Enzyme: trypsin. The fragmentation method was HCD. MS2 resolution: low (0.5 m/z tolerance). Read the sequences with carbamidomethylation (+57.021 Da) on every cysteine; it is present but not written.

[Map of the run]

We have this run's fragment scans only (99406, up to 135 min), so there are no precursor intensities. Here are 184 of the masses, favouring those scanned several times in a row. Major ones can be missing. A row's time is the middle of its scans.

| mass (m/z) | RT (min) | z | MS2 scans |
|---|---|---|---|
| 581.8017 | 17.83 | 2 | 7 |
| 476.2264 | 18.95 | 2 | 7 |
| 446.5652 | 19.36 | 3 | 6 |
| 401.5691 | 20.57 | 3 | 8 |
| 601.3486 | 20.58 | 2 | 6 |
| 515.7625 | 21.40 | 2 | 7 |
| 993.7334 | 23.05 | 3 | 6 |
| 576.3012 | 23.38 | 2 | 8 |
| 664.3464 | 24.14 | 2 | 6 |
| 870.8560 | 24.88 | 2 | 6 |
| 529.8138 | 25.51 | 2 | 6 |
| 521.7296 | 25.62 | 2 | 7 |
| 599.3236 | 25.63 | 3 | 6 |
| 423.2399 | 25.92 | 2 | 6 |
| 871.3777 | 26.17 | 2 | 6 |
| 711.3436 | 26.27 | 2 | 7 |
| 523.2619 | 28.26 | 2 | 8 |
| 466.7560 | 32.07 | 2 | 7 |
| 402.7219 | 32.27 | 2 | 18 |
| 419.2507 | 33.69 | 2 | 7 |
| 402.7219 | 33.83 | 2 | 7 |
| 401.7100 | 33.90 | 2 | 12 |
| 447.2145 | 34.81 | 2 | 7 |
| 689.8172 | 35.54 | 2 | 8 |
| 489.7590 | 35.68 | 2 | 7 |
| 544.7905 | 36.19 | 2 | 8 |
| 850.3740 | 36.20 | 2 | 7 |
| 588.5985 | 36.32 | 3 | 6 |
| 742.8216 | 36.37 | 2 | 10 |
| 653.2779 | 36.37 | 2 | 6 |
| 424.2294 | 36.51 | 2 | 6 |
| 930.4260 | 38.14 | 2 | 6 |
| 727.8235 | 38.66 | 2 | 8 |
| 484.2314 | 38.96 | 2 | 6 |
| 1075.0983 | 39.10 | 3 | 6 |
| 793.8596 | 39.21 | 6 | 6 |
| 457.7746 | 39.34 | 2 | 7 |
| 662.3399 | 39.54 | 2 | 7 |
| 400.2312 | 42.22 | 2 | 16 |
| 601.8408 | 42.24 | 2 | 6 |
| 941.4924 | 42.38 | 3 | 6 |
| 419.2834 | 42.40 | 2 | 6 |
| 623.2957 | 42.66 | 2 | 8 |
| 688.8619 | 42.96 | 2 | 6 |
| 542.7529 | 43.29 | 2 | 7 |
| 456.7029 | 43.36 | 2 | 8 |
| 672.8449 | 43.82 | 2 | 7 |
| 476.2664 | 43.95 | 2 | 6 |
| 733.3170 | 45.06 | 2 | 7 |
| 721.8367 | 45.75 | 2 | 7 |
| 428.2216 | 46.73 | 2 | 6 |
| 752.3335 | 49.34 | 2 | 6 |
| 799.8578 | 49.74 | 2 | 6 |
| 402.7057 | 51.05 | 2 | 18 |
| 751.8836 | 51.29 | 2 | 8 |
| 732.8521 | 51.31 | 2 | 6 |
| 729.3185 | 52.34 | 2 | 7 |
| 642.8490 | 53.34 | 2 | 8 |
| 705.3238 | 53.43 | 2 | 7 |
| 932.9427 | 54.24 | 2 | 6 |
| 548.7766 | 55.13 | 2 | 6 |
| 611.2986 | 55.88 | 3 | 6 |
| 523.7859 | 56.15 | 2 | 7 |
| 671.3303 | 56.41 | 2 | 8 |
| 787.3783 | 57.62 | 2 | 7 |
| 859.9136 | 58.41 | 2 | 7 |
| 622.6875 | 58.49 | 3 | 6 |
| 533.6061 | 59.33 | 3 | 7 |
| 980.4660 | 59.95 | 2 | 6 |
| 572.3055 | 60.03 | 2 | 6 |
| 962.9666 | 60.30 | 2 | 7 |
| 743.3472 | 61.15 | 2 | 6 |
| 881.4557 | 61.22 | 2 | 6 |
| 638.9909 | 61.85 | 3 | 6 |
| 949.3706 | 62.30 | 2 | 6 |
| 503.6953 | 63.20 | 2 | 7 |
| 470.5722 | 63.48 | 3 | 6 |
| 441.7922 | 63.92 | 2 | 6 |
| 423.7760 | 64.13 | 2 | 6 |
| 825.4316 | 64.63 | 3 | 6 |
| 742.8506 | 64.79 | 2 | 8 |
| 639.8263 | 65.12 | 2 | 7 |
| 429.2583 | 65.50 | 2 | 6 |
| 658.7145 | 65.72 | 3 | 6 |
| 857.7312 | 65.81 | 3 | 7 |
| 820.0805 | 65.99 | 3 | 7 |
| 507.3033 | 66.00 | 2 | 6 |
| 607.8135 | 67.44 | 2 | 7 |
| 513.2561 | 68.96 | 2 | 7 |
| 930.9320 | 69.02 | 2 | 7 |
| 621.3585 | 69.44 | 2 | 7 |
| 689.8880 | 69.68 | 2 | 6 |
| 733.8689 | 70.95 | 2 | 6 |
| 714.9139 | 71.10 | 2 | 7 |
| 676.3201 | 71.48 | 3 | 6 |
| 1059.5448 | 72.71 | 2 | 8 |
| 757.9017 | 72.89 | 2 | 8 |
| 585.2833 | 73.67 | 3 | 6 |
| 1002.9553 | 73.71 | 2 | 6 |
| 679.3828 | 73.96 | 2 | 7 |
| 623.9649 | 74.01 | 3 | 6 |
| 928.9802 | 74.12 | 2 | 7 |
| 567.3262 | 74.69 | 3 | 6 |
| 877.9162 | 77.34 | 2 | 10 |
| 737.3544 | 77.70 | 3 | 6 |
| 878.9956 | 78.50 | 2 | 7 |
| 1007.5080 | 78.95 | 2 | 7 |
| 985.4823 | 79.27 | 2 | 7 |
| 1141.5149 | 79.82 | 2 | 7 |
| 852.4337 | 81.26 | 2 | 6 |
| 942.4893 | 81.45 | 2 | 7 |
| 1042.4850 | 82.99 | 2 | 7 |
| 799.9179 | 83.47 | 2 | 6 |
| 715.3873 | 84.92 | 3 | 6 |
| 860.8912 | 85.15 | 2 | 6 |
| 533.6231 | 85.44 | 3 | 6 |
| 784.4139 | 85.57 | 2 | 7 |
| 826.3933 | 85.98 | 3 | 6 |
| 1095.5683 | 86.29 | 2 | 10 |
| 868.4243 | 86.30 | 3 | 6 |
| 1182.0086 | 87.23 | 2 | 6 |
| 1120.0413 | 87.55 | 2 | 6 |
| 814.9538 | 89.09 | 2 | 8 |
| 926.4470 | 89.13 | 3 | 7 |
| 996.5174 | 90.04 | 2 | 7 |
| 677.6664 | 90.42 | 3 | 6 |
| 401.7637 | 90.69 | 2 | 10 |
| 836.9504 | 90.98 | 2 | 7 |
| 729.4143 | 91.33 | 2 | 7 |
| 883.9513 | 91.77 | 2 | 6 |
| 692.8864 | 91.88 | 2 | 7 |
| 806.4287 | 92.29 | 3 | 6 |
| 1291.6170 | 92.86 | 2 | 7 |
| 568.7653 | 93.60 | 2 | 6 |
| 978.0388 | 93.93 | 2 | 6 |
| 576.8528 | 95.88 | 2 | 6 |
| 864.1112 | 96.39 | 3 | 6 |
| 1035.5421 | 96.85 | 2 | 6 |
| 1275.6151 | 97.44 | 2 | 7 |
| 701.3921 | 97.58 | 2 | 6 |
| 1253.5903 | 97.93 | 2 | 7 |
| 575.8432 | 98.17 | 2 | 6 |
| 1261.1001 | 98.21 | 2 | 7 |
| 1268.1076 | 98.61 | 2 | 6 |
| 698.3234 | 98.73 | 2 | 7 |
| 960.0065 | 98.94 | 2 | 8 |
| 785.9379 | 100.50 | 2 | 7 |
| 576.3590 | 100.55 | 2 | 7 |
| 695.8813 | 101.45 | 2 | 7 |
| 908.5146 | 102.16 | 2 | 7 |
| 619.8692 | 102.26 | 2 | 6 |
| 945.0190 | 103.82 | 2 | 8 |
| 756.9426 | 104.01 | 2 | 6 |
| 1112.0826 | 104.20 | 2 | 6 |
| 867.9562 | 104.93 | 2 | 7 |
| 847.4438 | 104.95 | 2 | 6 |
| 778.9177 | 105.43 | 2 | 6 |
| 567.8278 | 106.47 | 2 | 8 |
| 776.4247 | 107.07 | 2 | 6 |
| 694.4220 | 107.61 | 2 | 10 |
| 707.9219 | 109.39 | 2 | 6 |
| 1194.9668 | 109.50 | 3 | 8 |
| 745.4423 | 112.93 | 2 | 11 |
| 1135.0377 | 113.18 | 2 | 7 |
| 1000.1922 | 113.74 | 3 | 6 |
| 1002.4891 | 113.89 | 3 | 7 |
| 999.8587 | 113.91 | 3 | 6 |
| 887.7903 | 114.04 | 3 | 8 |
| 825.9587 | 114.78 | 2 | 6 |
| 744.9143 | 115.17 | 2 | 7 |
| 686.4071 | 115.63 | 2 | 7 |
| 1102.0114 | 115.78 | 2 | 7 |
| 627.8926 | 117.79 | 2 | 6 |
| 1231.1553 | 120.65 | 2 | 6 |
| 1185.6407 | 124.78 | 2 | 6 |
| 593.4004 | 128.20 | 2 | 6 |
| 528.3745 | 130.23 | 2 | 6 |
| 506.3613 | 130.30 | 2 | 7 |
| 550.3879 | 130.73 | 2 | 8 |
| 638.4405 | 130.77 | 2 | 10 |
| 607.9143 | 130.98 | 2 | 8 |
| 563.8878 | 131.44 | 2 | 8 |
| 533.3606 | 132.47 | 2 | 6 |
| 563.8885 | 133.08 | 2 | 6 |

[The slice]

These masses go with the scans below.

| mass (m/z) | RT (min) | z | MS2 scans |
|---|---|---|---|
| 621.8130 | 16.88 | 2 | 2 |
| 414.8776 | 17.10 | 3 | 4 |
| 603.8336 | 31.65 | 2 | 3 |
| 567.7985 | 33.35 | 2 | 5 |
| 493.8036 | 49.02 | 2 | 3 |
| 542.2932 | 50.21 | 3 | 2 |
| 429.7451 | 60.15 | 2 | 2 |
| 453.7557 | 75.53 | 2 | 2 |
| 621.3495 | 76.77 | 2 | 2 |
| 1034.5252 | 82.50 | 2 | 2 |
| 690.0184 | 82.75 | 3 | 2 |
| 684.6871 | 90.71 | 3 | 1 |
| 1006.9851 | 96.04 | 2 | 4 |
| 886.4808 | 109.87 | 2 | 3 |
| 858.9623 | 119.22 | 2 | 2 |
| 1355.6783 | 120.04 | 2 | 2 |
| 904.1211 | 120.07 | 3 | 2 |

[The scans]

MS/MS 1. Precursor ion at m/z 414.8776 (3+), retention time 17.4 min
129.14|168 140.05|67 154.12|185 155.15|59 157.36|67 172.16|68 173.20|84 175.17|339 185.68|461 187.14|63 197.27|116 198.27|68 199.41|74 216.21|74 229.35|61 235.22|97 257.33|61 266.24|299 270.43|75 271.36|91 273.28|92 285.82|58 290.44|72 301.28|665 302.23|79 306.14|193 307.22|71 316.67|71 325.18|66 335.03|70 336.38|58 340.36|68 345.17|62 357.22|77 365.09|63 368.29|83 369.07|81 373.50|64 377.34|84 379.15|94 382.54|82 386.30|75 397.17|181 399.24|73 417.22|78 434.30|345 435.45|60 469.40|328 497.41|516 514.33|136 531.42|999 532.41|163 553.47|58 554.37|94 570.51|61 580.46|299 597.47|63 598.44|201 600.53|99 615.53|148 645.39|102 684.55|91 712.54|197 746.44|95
Interpretation: RGSPVTNPGSDR, 0.99
Peaks accounted for: 175.17 [y1] | 377.34 [y3] | 434.30 [y4] | 531.42 [y5] | 266.24 [y5(2+)] | 645.39 [y6] | 746.44 [y7] | 301.28 [b3] | 497.41 [b5] | 598.44 [b6] | 712.54 [b7] | 514.33 [y5-NH3] | 197.27 [b2-NH3] | 580.46 [b6-H2O] | 129.14 [a1] | 273.28 [a3] | 469.40 [a5] | 435.45 [y4 isotope] | 532.41 [y5 isotope]

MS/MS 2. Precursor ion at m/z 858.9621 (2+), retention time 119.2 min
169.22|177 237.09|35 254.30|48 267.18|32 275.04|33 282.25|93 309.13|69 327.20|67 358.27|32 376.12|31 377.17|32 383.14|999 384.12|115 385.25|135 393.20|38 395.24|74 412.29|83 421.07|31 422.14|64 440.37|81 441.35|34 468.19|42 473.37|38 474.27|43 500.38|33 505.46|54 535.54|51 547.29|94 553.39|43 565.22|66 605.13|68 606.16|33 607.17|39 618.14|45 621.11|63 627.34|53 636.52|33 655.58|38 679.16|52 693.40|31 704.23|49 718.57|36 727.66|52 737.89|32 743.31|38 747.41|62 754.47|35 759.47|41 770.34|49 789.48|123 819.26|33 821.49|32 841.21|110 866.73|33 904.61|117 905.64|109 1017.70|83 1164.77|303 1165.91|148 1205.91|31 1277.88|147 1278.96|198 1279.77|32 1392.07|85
Interpretation: SAPAIIFIDEIDSIGR, 0.90
Peaks accounted for: 547.29 [y5] | 789.48 [y7] | 904.61 [y8] | 1017.70 [y9] | 1164.77 [y10] | 1277.88 [y11] | 327.20 [b4] | 440.37 [b5] | 553.39 [b6] | 535.54 [b6-H2O] | 412.29 [a5] | 441.35 [b5 isotope] | 1165.91 [y10 isotope]

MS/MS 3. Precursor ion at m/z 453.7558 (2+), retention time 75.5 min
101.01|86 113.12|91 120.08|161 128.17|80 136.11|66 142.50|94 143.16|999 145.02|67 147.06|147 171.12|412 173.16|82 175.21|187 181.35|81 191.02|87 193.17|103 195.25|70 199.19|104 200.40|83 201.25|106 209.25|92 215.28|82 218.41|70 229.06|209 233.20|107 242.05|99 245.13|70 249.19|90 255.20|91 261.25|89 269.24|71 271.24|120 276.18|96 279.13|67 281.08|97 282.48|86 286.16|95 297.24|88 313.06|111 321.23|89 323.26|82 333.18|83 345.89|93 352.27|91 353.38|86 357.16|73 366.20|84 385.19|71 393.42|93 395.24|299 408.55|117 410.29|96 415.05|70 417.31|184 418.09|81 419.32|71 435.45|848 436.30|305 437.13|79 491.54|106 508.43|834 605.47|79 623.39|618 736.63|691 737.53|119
Interpretation: GLLDLGYR, 0.99
Peaks accounted for: 175.21 [y1] | 395.24 [y3] | 508.43 [y4] | 623.39 [y5] | 736.63 [y6] | 171.12 [b2] | 321.23 [y2-NH3] | 605.47 [y5-H2O] | 143.16 [a2] | 136.11 [immonium Y] | 737.53 [y6 isotope]

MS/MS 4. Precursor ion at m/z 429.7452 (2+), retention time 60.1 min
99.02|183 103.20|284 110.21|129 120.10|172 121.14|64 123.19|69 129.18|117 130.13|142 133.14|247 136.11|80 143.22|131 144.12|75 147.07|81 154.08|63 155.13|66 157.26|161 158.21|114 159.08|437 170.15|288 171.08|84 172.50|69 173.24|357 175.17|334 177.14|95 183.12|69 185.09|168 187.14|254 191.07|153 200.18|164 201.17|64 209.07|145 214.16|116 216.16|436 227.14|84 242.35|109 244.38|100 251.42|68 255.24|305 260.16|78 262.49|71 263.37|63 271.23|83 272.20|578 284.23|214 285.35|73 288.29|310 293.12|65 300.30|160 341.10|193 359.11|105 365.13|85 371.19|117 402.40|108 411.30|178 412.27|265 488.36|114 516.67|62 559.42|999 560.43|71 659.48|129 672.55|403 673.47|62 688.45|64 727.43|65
Interpretation: WLAAELR, 0.98
Peaks accounted for: 175.17 [y1] | 288.29 [y2] | 488.36 [y4] | 559.42 [y5] | 672.55 [y6] | 300.30 [b2] | 371.19 [b3] | 157.26 [y1-H2O] | 272.20 [a2] | 271.23 [y2-NH3 or y5-H2O(2+)] | 560.43 [y5 isotope] | 673.47 [y6 isotope]

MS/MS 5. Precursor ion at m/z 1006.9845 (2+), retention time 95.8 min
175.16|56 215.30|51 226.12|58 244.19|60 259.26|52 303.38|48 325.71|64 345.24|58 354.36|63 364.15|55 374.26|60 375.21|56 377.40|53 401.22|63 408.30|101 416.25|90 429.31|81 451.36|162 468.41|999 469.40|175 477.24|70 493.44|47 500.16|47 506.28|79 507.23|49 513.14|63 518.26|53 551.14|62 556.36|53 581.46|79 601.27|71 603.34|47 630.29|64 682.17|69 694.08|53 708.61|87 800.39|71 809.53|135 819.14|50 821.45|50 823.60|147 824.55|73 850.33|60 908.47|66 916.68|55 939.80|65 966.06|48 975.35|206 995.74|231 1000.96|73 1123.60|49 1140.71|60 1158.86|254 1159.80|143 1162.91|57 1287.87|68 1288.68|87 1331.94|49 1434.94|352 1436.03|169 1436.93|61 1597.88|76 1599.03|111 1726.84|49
Interpretation: ATNEYFEYGDELIPPVR, 0.99
Peaks accounted for: 175.16 [y1] | 468.41 [y4] | 581.46 [y5] | 823.60 [y7] | 995.74 [y9] | 1158.86 [y10] | 1287.87 [y11] | 1434.94 [y12] | 1597.88 [y13] | 1726.84 [y14] | 416.25 [b4] | 354.36 [y3-NH3] | 451.36 [y4-NH3] | 1140.71 [y10-H2O] | 259.26 [a3] | 469.40 [y4 isotope] | 824.55 [y7 isotope] | 1159.80 [y10 isotope] | 1436.03 [y12 isotope]

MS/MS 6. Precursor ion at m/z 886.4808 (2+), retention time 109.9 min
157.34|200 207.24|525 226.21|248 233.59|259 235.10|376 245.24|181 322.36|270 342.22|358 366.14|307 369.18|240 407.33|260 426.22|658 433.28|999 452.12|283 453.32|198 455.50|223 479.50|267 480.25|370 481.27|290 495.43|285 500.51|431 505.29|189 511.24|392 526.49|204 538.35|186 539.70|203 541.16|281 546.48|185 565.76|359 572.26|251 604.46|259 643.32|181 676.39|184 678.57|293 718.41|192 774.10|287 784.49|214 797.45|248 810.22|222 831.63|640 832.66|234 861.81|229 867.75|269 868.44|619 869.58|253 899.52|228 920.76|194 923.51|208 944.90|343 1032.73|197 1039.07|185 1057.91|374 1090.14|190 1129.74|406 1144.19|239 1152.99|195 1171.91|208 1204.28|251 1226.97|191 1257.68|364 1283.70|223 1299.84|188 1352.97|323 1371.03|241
Interpretation: TAAGTAQNLLGDILSQAK, 0.99
Peaks accounted for: 433.28 [y4] | 546.48 [y5] | 831.63 [y8] | 944.90 [y9] | 1057.91 [y10] | 1171.91 [y11] | 1299.84 [y12] | 1371.03 [y13] | 1226.97 [b13] | 226.21 [b3-H2O] | 455.50 [b6-H2O] | 923.51 [b10-H2O] | 832.66 [y8 isotope]

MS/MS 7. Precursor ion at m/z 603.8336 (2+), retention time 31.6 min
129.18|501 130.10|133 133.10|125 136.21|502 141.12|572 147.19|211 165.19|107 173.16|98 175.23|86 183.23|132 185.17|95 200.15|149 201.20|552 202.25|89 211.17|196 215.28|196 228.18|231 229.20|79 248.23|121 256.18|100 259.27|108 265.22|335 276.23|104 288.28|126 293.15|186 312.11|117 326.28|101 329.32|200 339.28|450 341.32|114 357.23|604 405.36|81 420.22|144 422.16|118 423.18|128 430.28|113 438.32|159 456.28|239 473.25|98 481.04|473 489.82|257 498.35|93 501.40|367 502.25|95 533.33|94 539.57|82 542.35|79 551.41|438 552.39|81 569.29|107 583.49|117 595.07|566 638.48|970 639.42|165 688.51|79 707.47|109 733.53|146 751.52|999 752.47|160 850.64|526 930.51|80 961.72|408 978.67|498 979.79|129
Interpretation: EVQVLHATGPR, 0.99
Peaks accounted for: 175.23 [y1] | 430.28 [y4] | 501.40 [y5] | 638.48 [y6] | 751.52 [y7] | 850.64 [y8] | 978.67 [y9] | 539.57 [y10(2+)] | 229.20 [b2] | 357.23 [b3] | 456.28 [b4] | 569.29 [b5] | 733.53 [y7-H2O] | 211.17 [b2-H2O] | 339.28 [b3-H2O] | 438.32 [b4-H2O] | 551.41 [b5-H2O] | 688.51 [b6-H2O] | 201.20 [a2] | 329.32 [y3 or a3] | 595.07 [parent-H2O(2+)] | 502.25 [y5 isotope] | 639.42 [y6 isotope] | 752.47 [y7 isotope] | 979.79 [y9 isotope]

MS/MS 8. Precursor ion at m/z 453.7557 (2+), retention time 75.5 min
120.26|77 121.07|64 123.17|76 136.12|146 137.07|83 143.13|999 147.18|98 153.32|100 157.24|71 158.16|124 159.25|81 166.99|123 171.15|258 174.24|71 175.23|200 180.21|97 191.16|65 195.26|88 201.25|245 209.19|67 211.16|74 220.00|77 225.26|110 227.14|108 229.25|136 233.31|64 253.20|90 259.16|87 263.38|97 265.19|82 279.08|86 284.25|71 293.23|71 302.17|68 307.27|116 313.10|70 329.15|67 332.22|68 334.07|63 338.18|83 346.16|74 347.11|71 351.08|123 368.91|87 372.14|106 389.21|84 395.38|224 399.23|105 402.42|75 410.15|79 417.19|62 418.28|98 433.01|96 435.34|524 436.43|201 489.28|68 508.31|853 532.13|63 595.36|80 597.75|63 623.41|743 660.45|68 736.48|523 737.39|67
Same precursor as scan 3 and at about the same time. The peaks in common include scan 3's b2, y1, y3, y4, y5 and y6.
Interpretation: GLLDLGYR, 0.99
Peaks accounted for: 175.23 [y1] | 338.18 [y2] | 395.38 [y3] | 508.31 [y4] | 623.41 [y5] | 736.48 [y6] | 368.91 [y6(2+)] | 171.15 [b2] | 284.25 [b3] | 399.23 [b4] | 157.24 [y1-H2O] | 158.16 [y1-NH3] | 143.13 [a2] | 136.12 [immonium Y] | 737.39 [y6 isotope]

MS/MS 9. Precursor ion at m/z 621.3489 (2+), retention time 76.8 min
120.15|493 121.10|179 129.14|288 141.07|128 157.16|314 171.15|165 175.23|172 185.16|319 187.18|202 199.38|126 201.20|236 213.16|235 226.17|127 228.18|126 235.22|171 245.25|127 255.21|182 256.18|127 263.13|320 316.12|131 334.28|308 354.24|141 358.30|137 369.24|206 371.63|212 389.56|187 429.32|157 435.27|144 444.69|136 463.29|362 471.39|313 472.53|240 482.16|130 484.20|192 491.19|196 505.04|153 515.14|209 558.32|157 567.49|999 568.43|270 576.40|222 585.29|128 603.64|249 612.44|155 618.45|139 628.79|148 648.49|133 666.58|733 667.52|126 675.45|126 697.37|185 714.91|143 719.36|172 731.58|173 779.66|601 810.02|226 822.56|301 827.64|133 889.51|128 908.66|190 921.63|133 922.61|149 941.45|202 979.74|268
Interpretation: FDAEIVPVPVR, 0.99
Peaks accounted for: 175.23 [y1] | 567.49 [y5] | 666.58 [y6] | 779.66 [y7] | 908.66 [y8] | 979.74 [y9] | 263.13 [b2] | 334.28 [b3] | 463.29 [b4] | 576.40 [b5] | 675.45 [b6] | 157.16 [y1-H2O] | 245.25 [b2-H2O] | 558.32 [b5-H2O] | 235.22 [a2] | 435.27 [a4] | 612.44 [parent-H2O(2+)] | 568.43 [y5 isotope] | 667.52 [y6 isotope]

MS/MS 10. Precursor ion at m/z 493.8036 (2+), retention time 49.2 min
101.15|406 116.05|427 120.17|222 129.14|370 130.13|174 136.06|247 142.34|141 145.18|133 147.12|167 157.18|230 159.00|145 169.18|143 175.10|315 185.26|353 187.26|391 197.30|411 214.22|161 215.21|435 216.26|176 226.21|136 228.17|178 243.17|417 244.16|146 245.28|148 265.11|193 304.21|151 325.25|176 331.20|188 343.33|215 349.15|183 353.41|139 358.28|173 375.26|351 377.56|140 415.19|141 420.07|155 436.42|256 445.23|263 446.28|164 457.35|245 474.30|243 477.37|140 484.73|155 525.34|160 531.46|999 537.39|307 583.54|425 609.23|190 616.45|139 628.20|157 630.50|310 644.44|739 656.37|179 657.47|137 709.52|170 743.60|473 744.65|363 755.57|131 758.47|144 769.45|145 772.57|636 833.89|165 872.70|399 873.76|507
Interpretation: LTQLGVTVR, 0.99
Peaks accounted for: 175.10 [y1] | 375.26 [y3] | 474.30 [y4] | 531.46 [y5] | 644.44 [y6] | 772.57 [y7] | 873.76 [y8] | 215.21 [b2] | 343.33 [b3] | 157.18 [y1-H2O] | 358.28 [y3-NH3] | 457.35 [y4-NH3] | 197.30 [b2-H2O] | 325.25 [b3-H2O] | 187.26 [a2] | 484.73 [parent-H2O(2+)]

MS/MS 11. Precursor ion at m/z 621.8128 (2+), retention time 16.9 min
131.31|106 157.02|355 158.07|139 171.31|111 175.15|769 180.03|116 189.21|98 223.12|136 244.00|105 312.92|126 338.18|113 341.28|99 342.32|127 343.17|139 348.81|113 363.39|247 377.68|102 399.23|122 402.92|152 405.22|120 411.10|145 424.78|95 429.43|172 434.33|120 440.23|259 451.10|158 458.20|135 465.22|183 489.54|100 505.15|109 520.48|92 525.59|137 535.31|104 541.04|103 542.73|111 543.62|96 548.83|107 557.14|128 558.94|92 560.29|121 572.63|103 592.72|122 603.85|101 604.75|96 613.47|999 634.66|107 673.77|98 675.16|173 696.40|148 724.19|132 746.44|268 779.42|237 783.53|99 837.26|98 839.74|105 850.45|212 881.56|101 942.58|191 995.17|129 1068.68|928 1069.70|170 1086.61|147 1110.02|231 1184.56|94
Same neutral mass as scan 1, at another charge and at about the same time. Shared peaks include that scan's y1, y4 and y7.
Interpretation: RGSPVTNPGSDR, 0.98
Peaks accounted for: 175.15 [y1] | 434.33 [y4] | 746.44 [y7] | 942.58 [y9] | 1086.61 [y11] | 1068.68 [b11] | 1069.70 [b11 isotope]

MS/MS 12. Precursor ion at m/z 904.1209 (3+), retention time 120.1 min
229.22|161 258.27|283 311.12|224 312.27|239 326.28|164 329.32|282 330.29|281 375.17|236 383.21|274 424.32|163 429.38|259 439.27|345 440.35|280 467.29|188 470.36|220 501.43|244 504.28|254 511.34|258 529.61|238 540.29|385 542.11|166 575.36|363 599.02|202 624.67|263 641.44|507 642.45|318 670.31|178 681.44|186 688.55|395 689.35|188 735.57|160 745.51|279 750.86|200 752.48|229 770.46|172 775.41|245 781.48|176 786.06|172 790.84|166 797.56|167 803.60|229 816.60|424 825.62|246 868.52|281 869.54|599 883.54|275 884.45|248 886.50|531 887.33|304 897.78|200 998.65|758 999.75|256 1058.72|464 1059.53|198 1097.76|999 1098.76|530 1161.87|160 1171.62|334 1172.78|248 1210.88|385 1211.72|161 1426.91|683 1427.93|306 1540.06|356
Interpretation: M[+15.9949]VQEALGAQGGLIDTLVDLETTYEK, 0.99
Peaks accounted for: 439.27 [y3] | 540.29 [y4] | 641.44 [y5] | 770.46 [y6] | 883.54 [y7] | 998.65 [y8] | 1097.76 [y9] | 1210.88 [y10] | 1426.91 [y12] | 1540.06 [y13] | 375.17 [b3] | 504.28 [b4] | 575.36 [b5] | 688.55 [b6] | 745.51 [b7] | 816.60 [b8] | 1058.72 [b11] | 1171.62 [b12] | 750.86 [b15(2+)] | 258.27 [y2-H2O] | 752.48 [y6-H2O] | 229.22 [b2-H2O] | 689.35 [b6 isotope] | 999.75 [y8 isotope] | 1059.53 [b11 isotope] | 1098.76 [y9 isotope] | 1172.78 [b12 isotope] | 1211.72 [y10 isotope] | 1427.93 [y12 isotope]

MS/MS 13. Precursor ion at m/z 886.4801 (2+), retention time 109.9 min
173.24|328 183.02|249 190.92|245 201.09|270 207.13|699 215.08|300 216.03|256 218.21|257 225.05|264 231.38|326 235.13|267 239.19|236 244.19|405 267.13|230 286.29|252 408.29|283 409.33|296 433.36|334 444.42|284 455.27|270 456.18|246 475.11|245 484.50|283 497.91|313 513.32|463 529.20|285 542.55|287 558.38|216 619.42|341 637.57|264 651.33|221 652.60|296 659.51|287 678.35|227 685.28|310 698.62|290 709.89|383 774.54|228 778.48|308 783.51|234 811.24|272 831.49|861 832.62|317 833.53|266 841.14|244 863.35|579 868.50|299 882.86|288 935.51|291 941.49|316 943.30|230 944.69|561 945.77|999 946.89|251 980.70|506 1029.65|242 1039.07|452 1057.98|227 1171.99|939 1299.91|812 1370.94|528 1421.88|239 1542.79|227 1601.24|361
The same precursor as scan 6 and at about the same time. Recurring here: scan 6's y4, y8, y9, y11, y12 and y13.
Interpretation: TAAGTAQNLLGDILSQAK, 0.99
Peaks accounted for: 218.21 [y2] | 433.36 [y4] | 659.51 [y6] | 774.54 [y7] | 831.49 [y8] | 944.69 [y9] | 1171.99 [y11] | 1299.91 [y12] | 1370.94 [y13] | 173.24 [b2] | 244.19 [b3] | 941.49 [b10] | 455.27 [b6-H2O] | 980.70 [b11-H2O] | 832.62 [y8 isotope]

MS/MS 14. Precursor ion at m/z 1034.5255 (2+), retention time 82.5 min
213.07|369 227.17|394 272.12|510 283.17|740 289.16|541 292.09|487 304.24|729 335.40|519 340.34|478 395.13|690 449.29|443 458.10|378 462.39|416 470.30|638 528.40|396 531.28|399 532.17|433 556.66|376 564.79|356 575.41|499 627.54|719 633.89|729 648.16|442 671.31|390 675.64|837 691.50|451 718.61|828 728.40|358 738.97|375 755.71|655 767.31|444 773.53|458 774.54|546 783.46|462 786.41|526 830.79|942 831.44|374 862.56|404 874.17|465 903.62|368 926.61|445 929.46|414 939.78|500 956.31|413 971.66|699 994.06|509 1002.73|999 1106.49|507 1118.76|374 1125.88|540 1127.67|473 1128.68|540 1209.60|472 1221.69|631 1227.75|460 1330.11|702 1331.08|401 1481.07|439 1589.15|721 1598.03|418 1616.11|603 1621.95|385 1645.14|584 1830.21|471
Interpretation: FYLGEEGEGM[+15.9949]ALKPLIER, 0.90
Peaks accounted for: 304.24 [y2] | 627.54 [y5] | 755.71 [y6] | 939.78 [y8] | 1330.11 [y12] | 1645.14 [y15] | 283.17 [a2] | 1331.08 [y12 isotope]

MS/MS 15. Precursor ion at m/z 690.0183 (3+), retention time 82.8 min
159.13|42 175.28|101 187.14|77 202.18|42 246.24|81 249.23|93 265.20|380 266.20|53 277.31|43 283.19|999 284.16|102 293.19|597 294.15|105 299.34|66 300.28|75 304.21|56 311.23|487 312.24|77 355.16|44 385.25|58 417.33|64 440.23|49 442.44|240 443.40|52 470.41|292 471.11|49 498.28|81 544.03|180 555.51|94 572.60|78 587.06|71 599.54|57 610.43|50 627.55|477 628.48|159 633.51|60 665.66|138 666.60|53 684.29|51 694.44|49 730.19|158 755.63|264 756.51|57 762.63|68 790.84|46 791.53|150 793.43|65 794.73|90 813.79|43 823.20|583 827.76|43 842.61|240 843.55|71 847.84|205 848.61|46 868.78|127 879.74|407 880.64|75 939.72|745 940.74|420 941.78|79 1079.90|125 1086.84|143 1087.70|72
The same neutral mass as scan 14, in a different charge state and at about the same time. Recurring here: scan 14's y2, y5, y6 and y8.
Interpretation: FYLGEEGEGM[+15.9949]ALKPLIER, 0.99
Peaks accounted for: 175.28 [y1] | 304.21 [y2] | 417.33 [y3] | 627.55 [y5] | 755.63 [y6] | 868.78 [y7] | 939.72 [y8] | 470.41 [y8(2+)] | 1086.84 [y9] | 544.03 [y9(2+)] | 572.60 [y10(2+)] | 665.66 [y12(2+)] | 730.19 [y13(2+)] | 794.73 [y14(2+)] | 823.20 [y15(2+)] | 879.74 [y16(2+)] | 311.23 [b2] | 610.43 [b5] | 293.19 [b2-H2O] | 283.19 [a2] | 628.48 [y5 isotope] | 756.51 [y6 isotope] | 940.74 [y8 isotope] | 1087.70 [y9 isotope]

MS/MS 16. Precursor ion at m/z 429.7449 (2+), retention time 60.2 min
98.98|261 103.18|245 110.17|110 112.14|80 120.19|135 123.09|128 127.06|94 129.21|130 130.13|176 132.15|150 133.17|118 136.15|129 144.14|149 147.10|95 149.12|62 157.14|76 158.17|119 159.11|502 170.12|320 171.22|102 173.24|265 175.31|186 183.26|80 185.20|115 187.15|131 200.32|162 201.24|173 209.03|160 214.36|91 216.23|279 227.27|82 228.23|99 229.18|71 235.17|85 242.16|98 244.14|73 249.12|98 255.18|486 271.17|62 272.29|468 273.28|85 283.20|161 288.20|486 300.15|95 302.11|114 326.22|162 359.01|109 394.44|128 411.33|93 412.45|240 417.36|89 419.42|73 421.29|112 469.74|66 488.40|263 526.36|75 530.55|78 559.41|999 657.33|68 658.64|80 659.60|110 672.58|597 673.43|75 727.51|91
Same precursor as scan 4 and at about the same time. Recurring here: scan 4's b2, y1, y2, y4, y5 and y6.
Interpretation: WLAAELR, 0.99
Peaks accounted for: 175.31 [y1] | 288.20 [y2] | 417.36 [y3] | 488.40 [y4] | 559.41 [y5] | 672.58 [y6] | 300.15 [b2] | 157.14 [y1-H2O] | 158.17 [y1-NH3] | 272.29 [a2] | 673.43 [y6 isotope]

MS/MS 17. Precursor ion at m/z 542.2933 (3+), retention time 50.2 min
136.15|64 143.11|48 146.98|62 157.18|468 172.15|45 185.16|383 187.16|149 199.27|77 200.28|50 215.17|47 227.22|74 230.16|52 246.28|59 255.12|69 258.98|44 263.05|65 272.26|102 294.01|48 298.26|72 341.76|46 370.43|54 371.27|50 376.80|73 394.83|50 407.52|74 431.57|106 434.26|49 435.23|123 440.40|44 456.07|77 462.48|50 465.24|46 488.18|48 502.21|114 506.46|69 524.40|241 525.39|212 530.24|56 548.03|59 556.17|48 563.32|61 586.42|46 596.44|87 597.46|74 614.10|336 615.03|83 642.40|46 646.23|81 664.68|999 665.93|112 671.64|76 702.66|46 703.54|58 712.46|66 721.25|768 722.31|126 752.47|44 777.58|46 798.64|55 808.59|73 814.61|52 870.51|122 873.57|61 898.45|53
Interpretation: ALITTEEDRAPGVPR, 0.99
Peaks accounted for: 272.26 [y2] | 596.44 [y6] | 752.47 [y7] | 376.80 [y7(2+)] | 563.32 [y10(2+)] | 614.10 [y11(2+)] | 664.68 [y12(2+)] | 721.25 [y13(2+)] | 777.58 [y14(2+)] | 185.16 [b2] | 298.26 [b3] | 873.57 [b8] | 157.18 [a2 or y1-H2O]

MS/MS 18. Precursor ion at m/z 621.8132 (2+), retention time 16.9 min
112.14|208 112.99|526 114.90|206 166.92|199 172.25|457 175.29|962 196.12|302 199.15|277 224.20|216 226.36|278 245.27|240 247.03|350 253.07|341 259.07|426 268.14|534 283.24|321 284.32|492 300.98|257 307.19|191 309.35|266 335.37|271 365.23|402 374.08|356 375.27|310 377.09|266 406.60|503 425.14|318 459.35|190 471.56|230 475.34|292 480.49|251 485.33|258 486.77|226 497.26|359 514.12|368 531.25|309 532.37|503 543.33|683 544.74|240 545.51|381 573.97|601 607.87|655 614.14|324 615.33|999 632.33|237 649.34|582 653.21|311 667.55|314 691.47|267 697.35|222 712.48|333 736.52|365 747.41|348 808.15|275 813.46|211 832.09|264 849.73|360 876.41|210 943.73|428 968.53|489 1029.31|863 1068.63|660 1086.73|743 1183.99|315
Same precursor as scan 11 and at about the same time. Shared peaks include that scan's b11, y1 and y11.
Interpretation: RGSPVTNPGSDR, 0.99
Peaks accounted for: 175.29 [y1] | 377.09 [y3] | 531.25 [y5] | 374.08 [y7(2+)] | 1029.31 [y10] | 1086.73 [y11] | 497.26 [b5] | 712.48 [b7] | 1068.63 [b11] | 196.12 [b2-H2O] | 283.24 [b3-H2O] | 284.32 [b3-NH3] | 480.49 [b5-NH3]

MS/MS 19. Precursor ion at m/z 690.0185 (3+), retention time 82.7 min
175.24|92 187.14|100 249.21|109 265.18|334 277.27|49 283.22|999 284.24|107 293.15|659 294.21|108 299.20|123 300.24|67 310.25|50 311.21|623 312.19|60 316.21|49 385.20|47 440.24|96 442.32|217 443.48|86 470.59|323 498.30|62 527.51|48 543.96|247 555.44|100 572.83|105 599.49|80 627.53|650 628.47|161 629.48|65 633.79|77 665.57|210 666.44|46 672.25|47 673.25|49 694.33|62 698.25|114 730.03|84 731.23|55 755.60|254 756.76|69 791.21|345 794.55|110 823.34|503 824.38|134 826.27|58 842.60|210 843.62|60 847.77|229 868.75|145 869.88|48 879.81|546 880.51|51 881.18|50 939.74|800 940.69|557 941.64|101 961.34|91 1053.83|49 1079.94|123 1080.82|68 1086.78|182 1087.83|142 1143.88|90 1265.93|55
The same precursor as scan 15 and at about the same time. The peaks in common include scan 15's y9, y9(2+), y10(2+), y12(2+), y13(2+), y14(2+), y15(2+) and y16(2+).
Interpretation: FYLGEEGEGM[+15.9949]ALKPLIER, 0.99
Peaks accounted for: 175.24 [y1] | 627.53 [y5] | 755.60 [y6] | 868.75 [y7] | 939.74 [y8] | 470.59 [y8(2+)] | 1086.78 [y9] | 543.96 [y9(2+)] | 1143.88 [y10] | 572.83 [y10(2+)] | 665.57 [y12(2+)] | 730.03 [y13(2+)] | 794.55 [y14(2+)] | 823.34 [y15(2+)] | 879.81 [y16(2+)] | 961.34 [y17(2+)] | 311.21 [b2] | 283.22 [a2] | 628.47 [y5 isotope] | 756.76 [y6 isotope] | 869.88 [y7 isotope] | 940.69 [y8 isotope] | 1087.83 [y9 isotope]

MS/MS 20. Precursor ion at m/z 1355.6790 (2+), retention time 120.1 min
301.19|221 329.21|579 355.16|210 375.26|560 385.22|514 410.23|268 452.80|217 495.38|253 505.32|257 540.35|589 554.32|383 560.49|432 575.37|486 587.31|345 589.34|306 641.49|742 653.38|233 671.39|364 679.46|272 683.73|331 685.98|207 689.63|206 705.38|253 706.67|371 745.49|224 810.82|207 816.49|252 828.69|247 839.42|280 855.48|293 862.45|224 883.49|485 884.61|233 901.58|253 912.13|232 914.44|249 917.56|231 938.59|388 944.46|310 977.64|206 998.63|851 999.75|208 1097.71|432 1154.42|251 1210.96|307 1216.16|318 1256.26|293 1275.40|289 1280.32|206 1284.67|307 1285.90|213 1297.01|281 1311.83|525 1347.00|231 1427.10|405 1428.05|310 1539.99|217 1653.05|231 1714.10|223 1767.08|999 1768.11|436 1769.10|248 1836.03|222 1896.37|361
The same neutral mass as scan 12, at another charge and at about the same time. Recurring here: scan 12's b8, y4, y5, y7, y8, y9, y10 and y13.
Interpretation: M[+15.9949]VQEALGAQGGLIDTLVDLETTYEK, 0.99
Peaks accounted for: 540.35 [y4] | 641.49 [y5] | 883.49 [y7] | 998.63 [y8] | 1097.71 [y9] | 1210.96 [y10] | 1311.83 [y11] | 1539.99 [y13] | 1653.05 [y14] | 855.48 [y15(2+)] | 1767.08 [y16] | 375.26 [b3] | 575.37 [b5] | 745.49 [b7] | 816.49 [b8] | 944.46 [b9] | 1284.67 [b13] | 671.39 [b6-NH3] | 1347.00 [parent-H2O(2+)] | 884.61 [y7 isotope] | 999.75 [y8 isotope] | 1768.11 [y16 isotope]

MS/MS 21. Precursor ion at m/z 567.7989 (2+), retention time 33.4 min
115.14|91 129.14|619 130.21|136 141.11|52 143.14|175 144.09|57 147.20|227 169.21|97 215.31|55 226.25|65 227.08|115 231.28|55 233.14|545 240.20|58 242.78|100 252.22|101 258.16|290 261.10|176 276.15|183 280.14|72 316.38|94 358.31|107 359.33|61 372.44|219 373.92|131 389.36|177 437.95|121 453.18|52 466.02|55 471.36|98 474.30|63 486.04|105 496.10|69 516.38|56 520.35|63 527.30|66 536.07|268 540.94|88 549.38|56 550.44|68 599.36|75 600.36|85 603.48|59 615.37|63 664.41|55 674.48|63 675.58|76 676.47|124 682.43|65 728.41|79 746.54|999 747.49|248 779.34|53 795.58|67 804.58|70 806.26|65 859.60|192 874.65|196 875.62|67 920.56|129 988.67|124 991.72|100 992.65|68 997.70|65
Interpretation: M[+15.9949]LKPEMIEK, 0.99
Peaks accounted for: 147.20 [y1] | 276.15 [y2] | 520.35 [y4] | 746.54 [y6] | 874.65 [y7] | 437.95 [y7(2+)] | 615.37 [b5] | 859.60 [b7] | 988.67 [b8] | 129.14 [y1-H2O] | 233.14 [a2] | 261.10 [b2 or y4(2+)] | 372.44 [b3-NH3 or y3-NH3] | 373.92 [y6(2+) or b6(2+)] | 389.36 [b3 or y3] | 747.49 [y6 isotope] | 875.62 [y7 isotope]

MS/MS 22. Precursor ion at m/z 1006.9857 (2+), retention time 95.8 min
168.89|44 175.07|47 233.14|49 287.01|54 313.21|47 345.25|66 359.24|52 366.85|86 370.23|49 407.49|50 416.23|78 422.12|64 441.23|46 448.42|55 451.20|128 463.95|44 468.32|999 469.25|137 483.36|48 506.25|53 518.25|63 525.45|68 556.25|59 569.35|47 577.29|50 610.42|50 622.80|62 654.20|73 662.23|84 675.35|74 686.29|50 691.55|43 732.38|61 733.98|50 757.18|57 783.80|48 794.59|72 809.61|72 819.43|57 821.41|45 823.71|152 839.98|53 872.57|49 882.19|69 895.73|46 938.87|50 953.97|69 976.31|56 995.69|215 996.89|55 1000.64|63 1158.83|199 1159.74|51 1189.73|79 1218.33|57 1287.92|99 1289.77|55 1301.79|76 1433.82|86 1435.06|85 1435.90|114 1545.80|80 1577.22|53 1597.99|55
Same precursor as scan 5 and at about the same time. Shared peaks include that scan's b4, y1, y4, y7, y9, y10, y11 and y13.
Interpretation: ATNEYFEYGDELIPPVR, 0.99
Peaks accounted for: 175.07 [y1] | 468.32 [y4] | 823.71 [y7] | 938.87 [y8] | 995.69 [y9] | 1158.83 [y10] | 1287.92 [y11] | 1597.99 [y13] | 416.23 [b4] | 1545.80 [b13] | 1000.64 [b8-H2O] | 1301.79 [b11-H2O] | 469.25 [y4 isotope] | 1159.74 [y10 isotope]

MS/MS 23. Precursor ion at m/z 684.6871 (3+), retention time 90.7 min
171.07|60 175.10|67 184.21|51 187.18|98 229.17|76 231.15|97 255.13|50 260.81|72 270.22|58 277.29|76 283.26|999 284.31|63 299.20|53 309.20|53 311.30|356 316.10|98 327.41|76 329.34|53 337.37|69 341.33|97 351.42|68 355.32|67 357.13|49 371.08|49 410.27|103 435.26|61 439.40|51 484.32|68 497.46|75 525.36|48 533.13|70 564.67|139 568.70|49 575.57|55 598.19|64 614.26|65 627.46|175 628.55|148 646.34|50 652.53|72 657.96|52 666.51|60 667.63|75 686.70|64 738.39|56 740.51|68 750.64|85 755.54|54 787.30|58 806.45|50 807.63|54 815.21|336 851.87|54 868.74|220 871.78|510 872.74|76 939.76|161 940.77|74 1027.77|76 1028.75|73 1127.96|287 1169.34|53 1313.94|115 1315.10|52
Relative to scan 15, this peptide measures about 15.99 Da lighter. The peaks in common include that scan's b2, y5, y6 and y7. Shifted by that mass, divided by the ion's charge: that scan's y10(2+) to 564.67, y15(2+) to 815.21, y16(2+) to 871.78.
Interpretation: FYLGEEGEGMALKPLIER, 0.99
Peaks accounted for: 627.46 [y5] | 755.54 [y6] | 868.74 [y7] | 1127.96 [y10] | 564.67 [y10(2+)] | 1313.94 [y12] | 815.21 [y15(2+)] | 871.78 [y16(2+)] | 311.30 [b2] | 283.26 [a2] | 939.76 [y8 or b17(2+)] | 1315.10 [y12 isotope]

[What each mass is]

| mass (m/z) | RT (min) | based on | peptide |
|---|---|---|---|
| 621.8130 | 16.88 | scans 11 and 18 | RGSPVTNPGSDR |
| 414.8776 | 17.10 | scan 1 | RGSPVTNPGSDR |
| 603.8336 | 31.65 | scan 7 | EVQVLHATGPR |
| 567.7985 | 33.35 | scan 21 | M[+15.9949]LKPEMIEK |
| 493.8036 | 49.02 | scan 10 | LTQLGVTVR |
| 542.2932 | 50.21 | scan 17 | ALITTEEDRAPGVPR |
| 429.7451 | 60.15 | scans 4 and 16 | WLAAELR |
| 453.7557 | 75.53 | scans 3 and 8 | GLLDLGYR |
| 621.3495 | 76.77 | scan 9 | FDAEIVPVPVR |
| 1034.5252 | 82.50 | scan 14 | FYLGEEGEGM[+15.9949]ALKPLIER |
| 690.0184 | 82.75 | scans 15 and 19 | FYLGEEGEGM[+15.9949]ALKPLIER |
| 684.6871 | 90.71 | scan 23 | FYLGEEGEGMALKPLIER |
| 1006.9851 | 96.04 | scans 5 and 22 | ATNEYFEYGDELIPPVR |
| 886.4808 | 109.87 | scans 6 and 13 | TAAGTAQNLLGDILSQAK |
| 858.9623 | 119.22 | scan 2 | SAPAIIFIDEIDSIGR |
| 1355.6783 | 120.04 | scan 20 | M[+15.9949]VQEALGAQGGLIDTLVDLETTYEK |
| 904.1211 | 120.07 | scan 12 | M[+15.9949]VQEALGAQGGLIDTLVDLETTYEK |